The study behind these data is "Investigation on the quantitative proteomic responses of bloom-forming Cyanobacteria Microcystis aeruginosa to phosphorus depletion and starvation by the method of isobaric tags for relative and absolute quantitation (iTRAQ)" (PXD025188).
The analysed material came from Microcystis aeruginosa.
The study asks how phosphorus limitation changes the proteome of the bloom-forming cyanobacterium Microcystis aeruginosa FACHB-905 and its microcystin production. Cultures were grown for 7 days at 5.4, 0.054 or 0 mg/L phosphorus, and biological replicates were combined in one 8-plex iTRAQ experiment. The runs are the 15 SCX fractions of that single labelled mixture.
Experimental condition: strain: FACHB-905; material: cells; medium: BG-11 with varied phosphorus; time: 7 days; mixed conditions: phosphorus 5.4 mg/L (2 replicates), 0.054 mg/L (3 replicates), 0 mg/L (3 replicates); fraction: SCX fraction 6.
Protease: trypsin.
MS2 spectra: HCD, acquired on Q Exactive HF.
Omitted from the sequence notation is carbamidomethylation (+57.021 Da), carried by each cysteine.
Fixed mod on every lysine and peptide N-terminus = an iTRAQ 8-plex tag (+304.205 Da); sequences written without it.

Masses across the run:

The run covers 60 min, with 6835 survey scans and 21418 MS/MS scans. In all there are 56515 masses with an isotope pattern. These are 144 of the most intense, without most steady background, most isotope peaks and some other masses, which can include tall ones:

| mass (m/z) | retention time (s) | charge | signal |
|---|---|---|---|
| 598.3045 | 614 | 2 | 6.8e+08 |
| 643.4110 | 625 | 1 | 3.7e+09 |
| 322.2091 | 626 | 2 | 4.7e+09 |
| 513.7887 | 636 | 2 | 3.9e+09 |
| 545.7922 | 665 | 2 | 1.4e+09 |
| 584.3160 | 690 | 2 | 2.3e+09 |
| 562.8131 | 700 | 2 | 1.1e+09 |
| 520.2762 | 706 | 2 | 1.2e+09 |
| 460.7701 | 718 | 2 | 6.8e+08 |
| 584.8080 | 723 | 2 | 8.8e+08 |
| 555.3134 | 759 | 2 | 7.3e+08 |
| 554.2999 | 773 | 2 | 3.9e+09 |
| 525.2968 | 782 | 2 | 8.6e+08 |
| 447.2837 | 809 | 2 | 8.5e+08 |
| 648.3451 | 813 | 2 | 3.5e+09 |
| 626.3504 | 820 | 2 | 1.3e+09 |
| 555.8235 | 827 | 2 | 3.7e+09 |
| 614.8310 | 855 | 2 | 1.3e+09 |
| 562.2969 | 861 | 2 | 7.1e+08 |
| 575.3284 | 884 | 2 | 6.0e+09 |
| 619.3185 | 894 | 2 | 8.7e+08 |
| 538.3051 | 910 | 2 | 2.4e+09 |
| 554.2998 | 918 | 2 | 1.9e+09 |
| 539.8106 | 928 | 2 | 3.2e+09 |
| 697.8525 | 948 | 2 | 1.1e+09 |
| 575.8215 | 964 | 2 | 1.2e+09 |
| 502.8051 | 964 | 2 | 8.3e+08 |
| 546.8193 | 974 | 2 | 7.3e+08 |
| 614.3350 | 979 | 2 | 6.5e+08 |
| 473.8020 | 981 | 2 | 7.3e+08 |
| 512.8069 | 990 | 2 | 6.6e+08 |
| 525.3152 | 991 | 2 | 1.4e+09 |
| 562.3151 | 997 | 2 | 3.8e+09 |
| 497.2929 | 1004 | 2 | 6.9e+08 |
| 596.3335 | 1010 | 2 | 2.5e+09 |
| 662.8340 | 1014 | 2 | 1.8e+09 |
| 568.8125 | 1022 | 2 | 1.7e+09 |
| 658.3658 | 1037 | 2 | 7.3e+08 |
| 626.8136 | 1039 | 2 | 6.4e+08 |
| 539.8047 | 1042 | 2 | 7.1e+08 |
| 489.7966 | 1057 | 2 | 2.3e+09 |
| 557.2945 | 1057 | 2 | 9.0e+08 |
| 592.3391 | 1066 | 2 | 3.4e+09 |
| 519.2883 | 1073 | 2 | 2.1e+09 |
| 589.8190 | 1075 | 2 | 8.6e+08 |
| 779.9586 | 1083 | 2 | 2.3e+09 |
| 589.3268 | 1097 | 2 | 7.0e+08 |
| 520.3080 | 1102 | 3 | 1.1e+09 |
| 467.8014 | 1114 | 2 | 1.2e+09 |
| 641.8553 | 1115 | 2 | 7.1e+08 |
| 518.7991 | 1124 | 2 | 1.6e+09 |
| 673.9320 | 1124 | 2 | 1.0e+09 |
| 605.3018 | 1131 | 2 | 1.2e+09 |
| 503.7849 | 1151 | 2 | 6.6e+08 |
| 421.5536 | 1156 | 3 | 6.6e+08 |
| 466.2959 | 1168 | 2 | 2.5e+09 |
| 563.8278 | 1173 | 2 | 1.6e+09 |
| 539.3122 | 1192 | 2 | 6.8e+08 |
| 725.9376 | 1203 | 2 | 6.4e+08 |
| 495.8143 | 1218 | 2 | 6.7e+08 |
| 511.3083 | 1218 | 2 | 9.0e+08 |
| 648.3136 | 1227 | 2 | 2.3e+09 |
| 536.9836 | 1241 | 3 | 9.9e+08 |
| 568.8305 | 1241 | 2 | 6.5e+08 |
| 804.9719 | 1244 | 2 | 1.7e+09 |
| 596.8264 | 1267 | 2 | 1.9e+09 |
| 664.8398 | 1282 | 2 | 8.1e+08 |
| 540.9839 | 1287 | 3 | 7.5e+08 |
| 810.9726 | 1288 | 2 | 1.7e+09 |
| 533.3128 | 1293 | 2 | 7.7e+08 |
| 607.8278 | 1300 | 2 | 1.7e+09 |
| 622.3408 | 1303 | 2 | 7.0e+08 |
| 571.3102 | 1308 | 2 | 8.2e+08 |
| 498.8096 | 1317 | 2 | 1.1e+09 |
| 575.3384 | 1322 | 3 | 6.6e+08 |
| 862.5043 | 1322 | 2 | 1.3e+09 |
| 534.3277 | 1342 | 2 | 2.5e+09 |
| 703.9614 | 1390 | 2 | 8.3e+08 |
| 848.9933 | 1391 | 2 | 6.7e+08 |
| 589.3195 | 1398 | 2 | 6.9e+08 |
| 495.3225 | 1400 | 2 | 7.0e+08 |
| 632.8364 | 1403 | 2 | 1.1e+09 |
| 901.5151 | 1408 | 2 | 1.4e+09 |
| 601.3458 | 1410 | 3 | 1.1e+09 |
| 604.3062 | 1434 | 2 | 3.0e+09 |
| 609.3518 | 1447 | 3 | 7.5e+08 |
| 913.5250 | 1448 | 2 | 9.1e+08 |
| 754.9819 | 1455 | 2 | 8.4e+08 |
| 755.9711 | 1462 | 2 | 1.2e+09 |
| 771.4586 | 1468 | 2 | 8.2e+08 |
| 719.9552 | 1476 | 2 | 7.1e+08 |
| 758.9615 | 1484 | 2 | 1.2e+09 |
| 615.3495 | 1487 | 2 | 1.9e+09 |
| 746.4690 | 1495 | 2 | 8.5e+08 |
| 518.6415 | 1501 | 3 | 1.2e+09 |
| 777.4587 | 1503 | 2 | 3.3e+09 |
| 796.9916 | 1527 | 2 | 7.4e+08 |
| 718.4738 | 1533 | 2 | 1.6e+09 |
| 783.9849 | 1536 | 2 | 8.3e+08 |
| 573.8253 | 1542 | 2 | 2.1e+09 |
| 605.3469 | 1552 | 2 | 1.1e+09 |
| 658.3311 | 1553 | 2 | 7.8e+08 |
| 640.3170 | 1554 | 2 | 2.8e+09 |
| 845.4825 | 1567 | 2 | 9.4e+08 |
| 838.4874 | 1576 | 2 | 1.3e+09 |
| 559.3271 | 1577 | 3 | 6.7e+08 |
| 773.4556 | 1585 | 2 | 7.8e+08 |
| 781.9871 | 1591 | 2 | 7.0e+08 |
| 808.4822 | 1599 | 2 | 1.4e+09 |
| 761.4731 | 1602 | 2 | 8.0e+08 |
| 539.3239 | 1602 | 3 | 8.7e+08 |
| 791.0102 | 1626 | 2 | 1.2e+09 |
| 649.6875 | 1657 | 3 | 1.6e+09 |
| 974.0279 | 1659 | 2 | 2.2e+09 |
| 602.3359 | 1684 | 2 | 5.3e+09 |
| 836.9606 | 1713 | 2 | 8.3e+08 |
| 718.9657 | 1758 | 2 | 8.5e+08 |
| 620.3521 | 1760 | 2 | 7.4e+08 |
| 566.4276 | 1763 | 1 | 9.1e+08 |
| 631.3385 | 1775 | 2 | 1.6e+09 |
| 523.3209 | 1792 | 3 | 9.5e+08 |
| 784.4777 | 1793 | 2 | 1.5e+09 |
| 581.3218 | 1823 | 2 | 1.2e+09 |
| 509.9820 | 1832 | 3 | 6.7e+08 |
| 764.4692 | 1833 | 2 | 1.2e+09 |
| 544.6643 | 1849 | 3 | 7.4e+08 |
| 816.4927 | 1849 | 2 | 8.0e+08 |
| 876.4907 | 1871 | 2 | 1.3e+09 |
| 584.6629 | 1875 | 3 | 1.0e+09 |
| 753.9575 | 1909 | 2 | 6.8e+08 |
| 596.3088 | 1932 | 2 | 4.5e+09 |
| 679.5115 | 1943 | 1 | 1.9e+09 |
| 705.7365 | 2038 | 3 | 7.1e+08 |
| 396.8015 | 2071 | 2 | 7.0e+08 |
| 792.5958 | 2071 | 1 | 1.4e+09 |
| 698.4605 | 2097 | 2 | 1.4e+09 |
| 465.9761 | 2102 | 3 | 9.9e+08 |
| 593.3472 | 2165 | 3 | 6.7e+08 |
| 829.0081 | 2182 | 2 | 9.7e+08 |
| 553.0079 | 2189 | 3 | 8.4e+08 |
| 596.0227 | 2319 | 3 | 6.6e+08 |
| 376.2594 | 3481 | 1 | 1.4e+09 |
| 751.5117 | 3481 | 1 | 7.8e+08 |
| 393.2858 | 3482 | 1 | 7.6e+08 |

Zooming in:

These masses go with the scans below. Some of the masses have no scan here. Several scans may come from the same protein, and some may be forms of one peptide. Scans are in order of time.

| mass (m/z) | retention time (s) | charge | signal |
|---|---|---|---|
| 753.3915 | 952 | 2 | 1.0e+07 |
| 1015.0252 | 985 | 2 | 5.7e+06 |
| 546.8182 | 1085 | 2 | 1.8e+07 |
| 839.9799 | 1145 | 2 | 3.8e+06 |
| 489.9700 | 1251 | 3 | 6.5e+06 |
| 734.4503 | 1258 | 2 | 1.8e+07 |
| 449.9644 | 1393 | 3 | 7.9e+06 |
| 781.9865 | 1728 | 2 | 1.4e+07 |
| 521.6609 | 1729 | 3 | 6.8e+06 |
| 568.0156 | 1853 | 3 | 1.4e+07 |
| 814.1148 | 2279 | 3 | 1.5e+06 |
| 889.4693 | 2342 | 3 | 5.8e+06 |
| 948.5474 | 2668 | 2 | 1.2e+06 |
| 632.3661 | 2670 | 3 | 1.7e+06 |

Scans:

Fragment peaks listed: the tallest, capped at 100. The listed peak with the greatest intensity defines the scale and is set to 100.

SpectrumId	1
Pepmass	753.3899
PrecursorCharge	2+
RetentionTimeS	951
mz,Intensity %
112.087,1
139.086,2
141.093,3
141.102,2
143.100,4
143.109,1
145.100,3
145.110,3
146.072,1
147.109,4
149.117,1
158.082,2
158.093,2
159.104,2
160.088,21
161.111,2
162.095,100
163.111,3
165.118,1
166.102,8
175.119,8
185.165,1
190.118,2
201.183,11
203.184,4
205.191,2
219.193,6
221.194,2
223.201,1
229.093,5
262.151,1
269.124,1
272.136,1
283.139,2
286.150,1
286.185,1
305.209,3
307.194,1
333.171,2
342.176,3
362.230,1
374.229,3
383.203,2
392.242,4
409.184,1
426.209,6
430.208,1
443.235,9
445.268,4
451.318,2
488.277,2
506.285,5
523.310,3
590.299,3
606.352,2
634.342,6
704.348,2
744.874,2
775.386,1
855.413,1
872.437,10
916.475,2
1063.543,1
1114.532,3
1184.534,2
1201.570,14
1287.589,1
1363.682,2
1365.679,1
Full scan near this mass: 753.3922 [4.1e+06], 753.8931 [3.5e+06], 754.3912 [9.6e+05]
Likeliest peptide: SNQPANFPGNR
Probability: 0.99
From: Putative oxidoreductase (MAE_21500, B0JFW7)
Peak labels:
112.09,immonium R-NH3
158.09,y1-NH3
175.12,y1
269.12,internal-PGN
272.14,y2-NH3
283.14,internal-PAN
305.21,tag ion
392.24,b1
426.21,y4-NH3
430.21,internal-PANF
443.24,y4
488.28,b2-H2O
506.29,b2
590.30,y5
606.35,a3
634.34,b3
704.35,y6
744.87,prec-NH3^2
775.39,y7
855.41,y8-NH3
872.44,y8
916.48,b6
1063.54,b7
1114.53,y10

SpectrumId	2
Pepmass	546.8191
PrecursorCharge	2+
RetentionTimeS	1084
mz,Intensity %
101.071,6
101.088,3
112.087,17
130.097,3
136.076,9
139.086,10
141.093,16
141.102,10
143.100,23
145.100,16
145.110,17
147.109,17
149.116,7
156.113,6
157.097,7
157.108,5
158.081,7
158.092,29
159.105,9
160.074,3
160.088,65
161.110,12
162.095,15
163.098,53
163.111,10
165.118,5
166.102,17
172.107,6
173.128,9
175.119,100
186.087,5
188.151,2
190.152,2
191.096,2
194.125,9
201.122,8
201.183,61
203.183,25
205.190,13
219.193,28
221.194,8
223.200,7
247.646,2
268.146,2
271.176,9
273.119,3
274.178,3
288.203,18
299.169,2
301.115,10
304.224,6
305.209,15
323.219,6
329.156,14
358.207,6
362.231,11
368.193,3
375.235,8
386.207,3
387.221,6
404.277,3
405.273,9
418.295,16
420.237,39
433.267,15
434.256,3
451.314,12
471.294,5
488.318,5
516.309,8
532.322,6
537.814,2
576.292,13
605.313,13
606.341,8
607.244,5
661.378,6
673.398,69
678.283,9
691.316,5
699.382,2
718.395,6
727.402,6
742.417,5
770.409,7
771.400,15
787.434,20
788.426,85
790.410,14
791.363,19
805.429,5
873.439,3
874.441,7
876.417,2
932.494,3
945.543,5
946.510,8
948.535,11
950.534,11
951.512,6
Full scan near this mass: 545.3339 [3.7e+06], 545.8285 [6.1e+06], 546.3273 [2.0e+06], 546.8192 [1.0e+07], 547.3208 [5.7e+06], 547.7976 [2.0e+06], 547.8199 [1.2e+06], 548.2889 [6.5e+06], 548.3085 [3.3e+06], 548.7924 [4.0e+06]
Likeliest peptide: N(+0.98)GQLSLR
Probability: 0.98
From: McnG protein (mcnG, B0JJX5)
Peak labels:
101.07,immonium Q
112.09,immonium R-NH3
157.11,y1-H2O
158.09,y1-NH3
175.12,y1
271.18,y2-NH3
288.20,y2
299.17,internal-GQL
358.21,y3-NH3
375.24,y3
420.24,b1
471.29,y4-NH3
488.32,y4
537.81,prec-H2O^2
605.31,b3
673.40,y6
718.40,b4
787.43,b5-H2O
805.43,b5

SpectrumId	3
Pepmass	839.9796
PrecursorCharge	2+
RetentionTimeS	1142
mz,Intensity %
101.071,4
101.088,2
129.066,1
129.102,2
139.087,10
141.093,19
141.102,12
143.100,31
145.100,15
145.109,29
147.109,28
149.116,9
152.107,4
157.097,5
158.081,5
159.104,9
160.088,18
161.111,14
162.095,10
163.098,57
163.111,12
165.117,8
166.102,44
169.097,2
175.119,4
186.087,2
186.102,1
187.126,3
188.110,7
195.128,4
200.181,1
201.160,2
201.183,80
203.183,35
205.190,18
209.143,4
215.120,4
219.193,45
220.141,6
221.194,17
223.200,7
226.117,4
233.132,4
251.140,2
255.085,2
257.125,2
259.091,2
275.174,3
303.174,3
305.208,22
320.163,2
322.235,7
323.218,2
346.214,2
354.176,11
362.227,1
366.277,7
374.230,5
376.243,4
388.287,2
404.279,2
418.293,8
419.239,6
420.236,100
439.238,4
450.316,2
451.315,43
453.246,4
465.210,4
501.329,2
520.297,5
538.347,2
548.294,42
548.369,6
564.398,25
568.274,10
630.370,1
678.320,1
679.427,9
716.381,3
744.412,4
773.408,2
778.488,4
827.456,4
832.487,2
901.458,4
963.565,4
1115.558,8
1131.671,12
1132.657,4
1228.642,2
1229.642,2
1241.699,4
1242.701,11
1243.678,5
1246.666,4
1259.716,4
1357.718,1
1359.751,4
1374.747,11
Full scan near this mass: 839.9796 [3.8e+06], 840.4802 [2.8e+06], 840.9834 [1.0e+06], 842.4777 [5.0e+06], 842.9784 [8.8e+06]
Likeliest peptide: N(+0.98)QPAGQVDIK
Probability: 0.99
From: Pyruvate/2-oxoglutarate dehydrogenase complex,dihydrolipoamide dehydrogenase (E3) component (MAE_46800, B0JUQ4)
Peak labels:
101.07,immonium Q
226.12,internal-PAG
257.13,internal-AGQ
305.21,tag ion
354.18,internal-QPAG
420.24,b1
451.32,y1
520.30,a2
548.29,b2
564.40,y2
630.37,y9^2
679.43,y3
716.38,b4
773.41,b5
778.49,y4
901.46,b6
963.57,y6
1115.56,b8
1131.67,y8
1228.64,b9
1229.64,b9+i
1241.70,y9-H2O
1242.70,y9-NH3
1259.72,y9

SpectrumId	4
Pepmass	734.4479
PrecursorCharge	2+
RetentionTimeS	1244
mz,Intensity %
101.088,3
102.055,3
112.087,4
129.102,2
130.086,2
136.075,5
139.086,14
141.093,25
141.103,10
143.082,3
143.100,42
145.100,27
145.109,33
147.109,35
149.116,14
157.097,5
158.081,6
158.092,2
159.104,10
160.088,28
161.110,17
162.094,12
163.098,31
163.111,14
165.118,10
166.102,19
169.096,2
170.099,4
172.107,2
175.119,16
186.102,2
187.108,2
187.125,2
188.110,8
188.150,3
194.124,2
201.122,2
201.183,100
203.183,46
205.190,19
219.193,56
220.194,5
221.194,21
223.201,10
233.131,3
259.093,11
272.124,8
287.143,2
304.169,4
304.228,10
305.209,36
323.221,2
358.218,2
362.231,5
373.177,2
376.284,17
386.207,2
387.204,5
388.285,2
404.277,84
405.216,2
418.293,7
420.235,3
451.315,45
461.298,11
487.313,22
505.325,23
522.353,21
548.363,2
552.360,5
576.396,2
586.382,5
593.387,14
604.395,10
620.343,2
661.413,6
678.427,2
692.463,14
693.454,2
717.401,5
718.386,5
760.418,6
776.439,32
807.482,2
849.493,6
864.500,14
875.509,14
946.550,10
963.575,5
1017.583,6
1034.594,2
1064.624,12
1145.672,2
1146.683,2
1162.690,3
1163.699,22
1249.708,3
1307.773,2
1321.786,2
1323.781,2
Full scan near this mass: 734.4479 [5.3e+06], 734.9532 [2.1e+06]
Likeliest peptide: VTVGDVAAK
Probability: 0.99
From: Uncharacterized protein (MAE_17450, B0JW87)
Peak labels:
272.12,internal-VGD
305.21,tag ion
376.28,a1
404.28,b1
451.32,y1
487.31,b2-H2O
505.33,b2
522.35,y2
576.40,a3
586.38,b3-H2O
593.39,y3
604.40,b3
661.41,b4
692.46,y4
776.44,b5
807.48,y5
864.50,y6
875.51,b6
946.55,b7
963.58,y7
1017.58,b8
1064.62,y8

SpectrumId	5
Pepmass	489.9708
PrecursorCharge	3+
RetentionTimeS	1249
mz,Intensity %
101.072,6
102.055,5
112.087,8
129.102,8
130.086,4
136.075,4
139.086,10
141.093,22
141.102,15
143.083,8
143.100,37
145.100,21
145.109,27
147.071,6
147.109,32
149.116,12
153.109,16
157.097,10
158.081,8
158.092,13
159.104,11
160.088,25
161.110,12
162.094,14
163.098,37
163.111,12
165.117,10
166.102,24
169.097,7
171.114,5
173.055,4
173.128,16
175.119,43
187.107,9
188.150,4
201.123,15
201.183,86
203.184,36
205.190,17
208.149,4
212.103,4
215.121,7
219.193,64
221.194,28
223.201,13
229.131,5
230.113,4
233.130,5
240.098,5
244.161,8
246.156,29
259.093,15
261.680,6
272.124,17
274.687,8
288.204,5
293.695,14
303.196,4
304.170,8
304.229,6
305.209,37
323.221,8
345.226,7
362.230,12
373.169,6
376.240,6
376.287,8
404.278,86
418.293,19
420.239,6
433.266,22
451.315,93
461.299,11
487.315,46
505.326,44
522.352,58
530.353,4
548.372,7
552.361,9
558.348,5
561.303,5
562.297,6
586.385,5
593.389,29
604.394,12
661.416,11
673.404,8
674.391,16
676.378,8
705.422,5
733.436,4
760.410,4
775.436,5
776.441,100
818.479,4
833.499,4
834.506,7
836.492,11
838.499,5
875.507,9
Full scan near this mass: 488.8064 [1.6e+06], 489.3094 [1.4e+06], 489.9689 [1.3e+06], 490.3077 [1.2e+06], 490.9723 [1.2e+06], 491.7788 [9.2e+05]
The same neutral mass as scan 4, at another charge and at about the same time. The peaks in common include scan 4's b2, b3, b4, b5, b6, y1, y2 and y3.
Likeliest peptide: VTVGDVAAK
Probability: 0.99
From: Uncharacterized protein (MAE_17450, B0JW87)
Peak labels:
261.68,y2^2
272.12,internal-VGD
305.21,tag ion
373.17,internal-TVGD
376.29,a1
404.28,b1
451.32,y1
487.32,b2-H2O
505.33,b2
522.35,y2
586.39,b3-H2O
593.39,y3
604.39,b3
661.42,b4
776.44,b5
875.51,b6

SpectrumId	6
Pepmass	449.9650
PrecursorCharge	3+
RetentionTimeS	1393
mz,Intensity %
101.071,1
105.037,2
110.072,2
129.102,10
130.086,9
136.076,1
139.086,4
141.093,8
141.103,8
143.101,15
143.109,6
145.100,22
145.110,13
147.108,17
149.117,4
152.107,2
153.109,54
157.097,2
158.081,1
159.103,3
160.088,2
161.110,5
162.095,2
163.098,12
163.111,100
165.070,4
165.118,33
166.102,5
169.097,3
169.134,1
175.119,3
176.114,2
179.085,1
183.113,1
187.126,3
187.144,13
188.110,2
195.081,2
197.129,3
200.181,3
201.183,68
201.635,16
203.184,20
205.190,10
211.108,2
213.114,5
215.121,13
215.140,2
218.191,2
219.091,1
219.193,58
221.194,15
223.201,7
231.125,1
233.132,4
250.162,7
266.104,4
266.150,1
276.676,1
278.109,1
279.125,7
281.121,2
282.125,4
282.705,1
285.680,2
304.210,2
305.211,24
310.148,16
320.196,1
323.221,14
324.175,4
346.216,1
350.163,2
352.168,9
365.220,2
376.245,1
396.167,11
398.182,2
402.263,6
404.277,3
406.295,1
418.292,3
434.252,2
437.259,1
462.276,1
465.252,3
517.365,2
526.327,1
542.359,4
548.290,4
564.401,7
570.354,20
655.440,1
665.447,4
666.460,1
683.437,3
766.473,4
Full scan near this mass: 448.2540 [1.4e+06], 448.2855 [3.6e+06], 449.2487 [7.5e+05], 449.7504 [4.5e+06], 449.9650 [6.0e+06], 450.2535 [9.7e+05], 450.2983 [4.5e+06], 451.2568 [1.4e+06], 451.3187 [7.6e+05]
Likeliest peptide: unassigned

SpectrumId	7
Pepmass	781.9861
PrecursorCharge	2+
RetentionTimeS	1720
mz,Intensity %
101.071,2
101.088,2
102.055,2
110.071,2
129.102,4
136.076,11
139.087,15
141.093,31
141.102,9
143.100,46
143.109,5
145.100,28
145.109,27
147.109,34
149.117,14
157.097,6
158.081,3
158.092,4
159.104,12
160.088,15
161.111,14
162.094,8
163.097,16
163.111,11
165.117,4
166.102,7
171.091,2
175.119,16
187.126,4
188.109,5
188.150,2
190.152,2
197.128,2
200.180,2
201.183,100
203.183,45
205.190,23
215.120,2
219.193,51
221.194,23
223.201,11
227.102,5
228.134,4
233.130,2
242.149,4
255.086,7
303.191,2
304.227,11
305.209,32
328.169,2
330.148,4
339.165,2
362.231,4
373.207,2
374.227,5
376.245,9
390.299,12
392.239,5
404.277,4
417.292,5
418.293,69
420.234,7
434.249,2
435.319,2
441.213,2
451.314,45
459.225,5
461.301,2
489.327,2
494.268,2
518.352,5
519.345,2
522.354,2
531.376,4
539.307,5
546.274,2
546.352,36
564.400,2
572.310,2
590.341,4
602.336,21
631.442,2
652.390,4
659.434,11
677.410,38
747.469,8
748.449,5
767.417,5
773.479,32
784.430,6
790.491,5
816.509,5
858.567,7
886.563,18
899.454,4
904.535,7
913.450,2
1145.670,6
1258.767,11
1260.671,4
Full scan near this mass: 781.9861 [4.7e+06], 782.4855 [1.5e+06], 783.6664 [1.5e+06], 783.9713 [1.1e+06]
Likeliest peptide: LQINLPEK
Probability: 0.95
From: Organic solvent tolerance protein OstA (MAE_51220, B0JX57)
Peak labels:
101.07,immonium Q
102.06,immonium E
305.21,tag ion
390.30,a1
418.29,b1
451.31,y1
518.35,a2
546.35,b2
631.44,a3
659.43,b3
677.41,y3
773.48,b4
790.49,y4
858.57,a5
886.56,b5
904.54,y5
1145.67,y7

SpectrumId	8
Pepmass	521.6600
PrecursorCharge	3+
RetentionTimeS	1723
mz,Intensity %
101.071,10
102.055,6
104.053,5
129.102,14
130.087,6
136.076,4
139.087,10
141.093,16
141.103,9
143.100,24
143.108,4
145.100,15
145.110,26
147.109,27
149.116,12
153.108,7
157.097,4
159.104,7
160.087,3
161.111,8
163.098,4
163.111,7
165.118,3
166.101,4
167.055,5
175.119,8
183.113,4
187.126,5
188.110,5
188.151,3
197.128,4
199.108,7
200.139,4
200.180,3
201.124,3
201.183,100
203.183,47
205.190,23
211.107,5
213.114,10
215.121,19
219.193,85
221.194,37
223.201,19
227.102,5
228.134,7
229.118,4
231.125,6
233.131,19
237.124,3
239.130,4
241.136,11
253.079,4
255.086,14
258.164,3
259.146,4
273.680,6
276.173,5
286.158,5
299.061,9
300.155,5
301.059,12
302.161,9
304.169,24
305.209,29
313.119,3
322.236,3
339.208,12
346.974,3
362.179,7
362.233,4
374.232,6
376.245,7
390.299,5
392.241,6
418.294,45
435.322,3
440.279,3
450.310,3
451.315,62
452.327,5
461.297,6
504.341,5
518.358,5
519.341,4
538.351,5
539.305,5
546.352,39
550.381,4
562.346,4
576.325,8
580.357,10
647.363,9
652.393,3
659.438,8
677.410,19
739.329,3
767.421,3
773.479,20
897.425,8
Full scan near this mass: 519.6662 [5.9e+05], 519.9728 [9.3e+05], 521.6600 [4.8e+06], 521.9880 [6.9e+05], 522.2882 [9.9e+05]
The same neutral mass as scan 7, at another charge and at about the same time. Shared peaks include scan 7's b1, b2, b3, b4, y1 and y3.
Likeliest peptide: LQINLPEK
Probability: 0.99
From: Organic solvent tolerance protein OstA (MAE_51220, B0JX57)
Peak labels:
101.07,immonium Q
102.06,immonium E
305.21,tag ion
339.21,y3^2
390.30,a1
418.29,b1
451.32,y1
518.36,a2
546.35,b2
562.35,y2-H2O
580.36,y2
659.44,b3
677.41,y3
773.48,b4

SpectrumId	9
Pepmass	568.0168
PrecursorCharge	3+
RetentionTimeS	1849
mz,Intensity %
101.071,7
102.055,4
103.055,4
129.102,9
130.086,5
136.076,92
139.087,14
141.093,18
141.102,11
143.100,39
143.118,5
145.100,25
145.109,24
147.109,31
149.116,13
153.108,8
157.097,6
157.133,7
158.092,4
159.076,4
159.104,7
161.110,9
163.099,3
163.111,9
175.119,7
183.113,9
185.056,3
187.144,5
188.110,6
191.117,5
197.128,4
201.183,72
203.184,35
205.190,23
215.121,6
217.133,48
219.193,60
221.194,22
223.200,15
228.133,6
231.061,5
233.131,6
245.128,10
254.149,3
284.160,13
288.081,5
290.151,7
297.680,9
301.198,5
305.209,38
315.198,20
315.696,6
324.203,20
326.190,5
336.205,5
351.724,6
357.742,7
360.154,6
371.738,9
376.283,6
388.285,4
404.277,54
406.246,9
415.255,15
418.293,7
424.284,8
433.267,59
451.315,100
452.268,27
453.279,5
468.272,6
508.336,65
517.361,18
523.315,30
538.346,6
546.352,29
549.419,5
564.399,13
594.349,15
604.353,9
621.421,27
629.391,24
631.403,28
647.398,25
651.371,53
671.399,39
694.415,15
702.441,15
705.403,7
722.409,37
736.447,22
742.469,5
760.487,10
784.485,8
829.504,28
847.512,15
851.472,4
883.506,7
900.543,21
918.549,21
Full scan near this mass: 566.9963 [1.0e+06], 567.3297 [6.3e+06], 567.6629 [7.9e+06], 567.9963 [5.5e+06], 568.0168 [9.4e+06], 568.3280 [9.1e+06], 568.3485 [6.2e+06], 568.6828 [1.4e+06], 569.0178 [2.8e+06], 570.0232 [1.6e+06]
Likeliest peptide: QLTLSAIYGK
Probability: 0.99
From: McnG protein (mcnG, B0JJX5)
Peak labels:
101.07,immonium Q
136.08,immonium Y
305.21,tag ion
336.21,y3^2
415.26,internal-LTLS
433.27,b1
451.32,y1
508.34,y2
546.35,b2
629.39,b3-H2O
647.40,b3
671.40,y3
742.47,b4-H2O
760.49,b4
784.49,y4
829.50,b5-H2O
847.51,b5
900.54,b6-H2O
918.55,b6

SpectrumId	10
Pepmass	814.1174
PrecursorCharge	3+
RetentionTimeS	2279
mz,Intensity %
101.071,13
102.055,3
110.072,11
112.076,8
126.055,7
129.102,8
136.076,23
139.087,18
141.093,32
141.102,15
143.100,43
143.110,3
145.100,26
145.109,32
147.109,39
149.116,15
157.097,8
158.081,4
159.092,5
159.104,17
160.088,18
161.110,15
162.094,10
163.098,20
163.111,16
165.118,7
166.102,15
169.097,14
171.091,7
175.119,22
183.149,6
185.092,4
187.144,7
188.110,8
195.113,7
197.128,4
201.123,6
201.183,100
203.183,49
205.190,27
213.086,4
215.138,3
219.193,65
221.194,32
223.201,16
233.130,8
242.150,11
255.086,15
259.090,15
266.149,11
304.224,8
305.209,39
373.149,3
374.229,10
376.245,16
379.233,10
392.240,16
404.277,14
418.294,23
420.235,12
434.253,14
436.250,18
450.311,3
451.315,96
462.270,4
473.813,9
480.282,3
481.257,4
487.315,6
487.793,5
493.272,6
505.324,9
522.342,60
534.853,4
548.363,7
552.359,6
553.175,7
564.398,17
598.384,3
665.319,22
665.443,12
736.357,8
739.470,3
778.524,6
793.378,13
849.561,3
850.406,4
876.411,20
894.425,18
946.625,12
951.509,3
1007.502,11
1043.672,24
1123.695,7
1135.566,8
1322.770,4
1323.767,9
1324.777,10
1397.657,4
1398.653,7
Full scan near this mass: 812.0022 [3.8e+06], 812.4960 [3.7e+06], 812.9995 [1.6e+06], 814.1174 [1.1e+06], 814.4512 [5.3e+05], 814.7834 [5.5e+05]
Likeliest peptide: MGGDAGTLQFDPPALTIK
Probability: 0.99
From: Plastocyanin (petE, B0JHN7)
Peak labels:
101.07,immonium Q
266.15,internal-PPA
305.21,tag ion
379.23,internal-PPAL
436.25,b1
451.32,y1
473.81,y6^2
480.28,internal-PPALT
493.27,b2
522.34,y7^2
564.40,y2
665.32,b4
665.44,y3
736.36,b5
778.52,y4
793.38,b6
849.56,y5
876.41,b7-H2O
894.43,b7
946.63,y6
1007.50,b8
1043.67,y7
1135.57,b9
1397.66,b11

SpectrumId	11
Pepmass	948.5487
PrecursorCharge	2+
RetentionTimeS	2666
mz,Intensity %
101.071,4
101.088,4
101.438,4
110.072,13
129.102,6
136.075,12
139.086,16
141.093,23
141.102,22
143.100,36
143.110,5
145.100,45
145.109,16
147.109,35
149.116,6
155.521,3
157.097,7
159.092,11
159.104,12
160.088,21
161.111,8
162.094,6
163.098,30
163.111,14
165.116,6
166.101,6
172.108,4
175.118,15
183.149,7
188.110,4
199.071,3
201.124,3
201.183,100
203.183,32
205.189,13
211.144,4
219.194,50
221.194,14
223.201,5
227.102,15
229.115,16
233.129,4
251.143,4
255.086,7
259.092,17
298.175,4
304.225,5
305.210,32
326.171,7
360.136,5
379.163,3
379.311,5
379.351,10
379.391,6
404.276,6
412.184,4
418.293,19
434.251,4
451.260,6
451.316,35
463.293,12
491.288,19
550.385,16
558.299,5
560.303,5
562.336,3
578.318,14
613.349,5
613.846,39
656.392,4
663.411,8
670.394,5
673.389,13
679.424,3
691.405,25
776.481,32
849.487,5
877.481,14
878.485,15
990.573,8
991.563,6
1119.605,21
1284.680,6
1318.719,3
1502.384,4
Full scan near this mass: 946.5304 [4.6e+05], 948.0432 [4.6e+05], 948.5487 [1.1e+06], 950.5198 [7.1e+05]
Likeliest peptide: WSLWLEPEVK isolated at M+1
Probability: 0.99
From: UDP-N-acetylenolpyruvoylglucosamine reductase (murB, B0JHH6)
Peak labels:
159.09,immonium W
305.21,tag ion
326.17,internal-PEV
451.32,y1
463.29,a1
491.29,b1
550.39,y2
560.30,b2-H2O
578.32,b2
663.41,a3
673.39,b3-H2O
679.42,y3
691.41,b3
776.48,y4
849.49,a4
877.48,b4
878.49,b4+i
990.57,b5
1119.61,b6

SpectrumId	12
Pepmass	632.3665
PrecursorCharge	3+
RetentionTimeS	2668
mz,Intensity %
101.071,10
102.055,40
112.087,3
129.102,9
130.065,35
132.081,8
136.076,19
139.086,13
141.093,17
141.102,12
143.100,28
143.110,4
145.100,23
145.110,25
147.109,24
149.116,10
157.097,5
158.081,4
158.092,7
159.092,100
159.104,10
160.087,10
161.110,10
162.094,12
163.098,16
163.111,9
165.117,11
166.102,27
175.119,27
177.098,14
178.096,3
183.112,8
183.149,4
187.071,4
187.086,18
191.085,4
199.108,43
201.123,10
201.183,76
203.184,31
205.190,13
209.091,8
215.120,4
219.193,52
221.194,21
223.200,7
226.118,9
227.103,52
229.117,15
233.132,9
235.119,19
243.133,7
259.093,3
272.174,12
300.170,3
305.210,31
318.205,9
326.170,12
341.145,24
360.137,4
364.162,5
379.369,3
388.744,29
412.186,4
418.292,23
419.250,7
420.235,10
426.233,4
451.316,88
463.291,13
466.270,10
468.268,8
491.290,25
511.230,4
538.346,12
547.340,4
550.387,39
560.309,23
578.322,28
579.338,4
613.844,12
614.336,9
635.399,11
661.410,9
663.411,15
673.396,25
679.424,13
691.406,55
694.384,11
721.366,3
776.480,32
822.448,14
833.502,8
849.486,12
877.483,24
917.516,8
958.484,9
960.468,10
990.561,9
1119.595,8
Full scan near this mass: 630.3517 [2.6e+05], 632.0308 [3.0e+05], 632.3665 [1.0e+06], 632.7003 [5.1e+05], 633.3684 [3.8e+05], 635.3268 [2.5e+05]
Likeliest peptide: WSLWLEPEVK
Probability: 0.99
From: UDP-N-acetylenolpyruvoylglucosamine reductase (murB, B0JHH6)
Peak labels:
102.06,immonium E
159.09,immonium W
305.21,tag ion
326.17,internal-PEV
388.74,y4^2
451.32,y1
463.29,a1
491.29,b1
550.39,y2
560.31,b2-H2O
578.32,b2
661.41,y3-H2O
663.41,a3
673.40,b3-H2O
679.42,y3
691.41,b3
694.38,y9-NH3^2
776.48,y4
849.49,a4
877.48,b4
990.56,b5

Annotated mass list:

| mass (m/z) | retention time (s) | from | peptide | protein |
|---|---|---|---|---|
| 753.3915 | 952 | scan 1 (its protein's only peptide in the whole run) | SNQPANFPGNR | Putative oxidoreductase (B0JFW7) (rests on one peptide) |
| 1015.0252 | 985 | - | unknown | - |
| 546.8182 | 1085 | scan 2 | N(+0.98)GQLSLR | mcnG |
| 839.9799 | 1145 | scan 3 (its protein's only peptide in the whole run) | N(+0.98)QPAGQVDIK | Pyruvate/2-oxoglutarate dehydrogenase complex,dihydrolipoamide dehydrogenase (E3) component (B0JUQ4) (rests on one peptide) |
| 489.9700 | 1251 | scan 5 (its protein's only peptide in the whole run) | VTVGDVAAK | Uncharacterized protein (B0JW87) (rests on one peptide) |
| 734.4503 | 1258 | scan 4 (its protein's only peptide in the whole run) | VTVGDVAAK | Uncharacterized protein (B0JW87) (rests on one peptide) |
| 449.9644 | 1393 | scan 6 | unknown | - |
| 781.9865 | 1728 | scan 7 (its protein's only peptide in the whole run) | LQINLPEK | Organic solvent tolerance protein OstA (B0JX57) (rests on one peptide) |
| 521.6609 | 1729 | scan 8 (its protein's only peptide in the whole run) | LQINLPEK | Organic solvent tolerance protein OstA (B0JX57) (rests on one peptide) |
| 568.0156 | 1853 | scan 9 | QLTLSAIYGK | mcnG |
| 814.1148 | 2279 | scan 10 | MGGDAGTLQFDPPALTIK | petE |
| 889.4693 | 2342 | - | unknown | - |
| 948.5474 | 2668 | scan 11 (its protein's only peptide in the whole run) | WSLWLEPEVK isolated at M+1 | murB (rests on one peptide) |
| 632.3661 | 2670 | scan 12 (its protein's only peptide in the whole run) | WSLWLEPEVK | murB (rests on one peptide) |

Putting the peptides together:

- Scans 2 and 9: 2 peptides of McnG protein (mcnG, B0JJX5). These scans cover residues 92-101 and 317-323 of its 389 residues.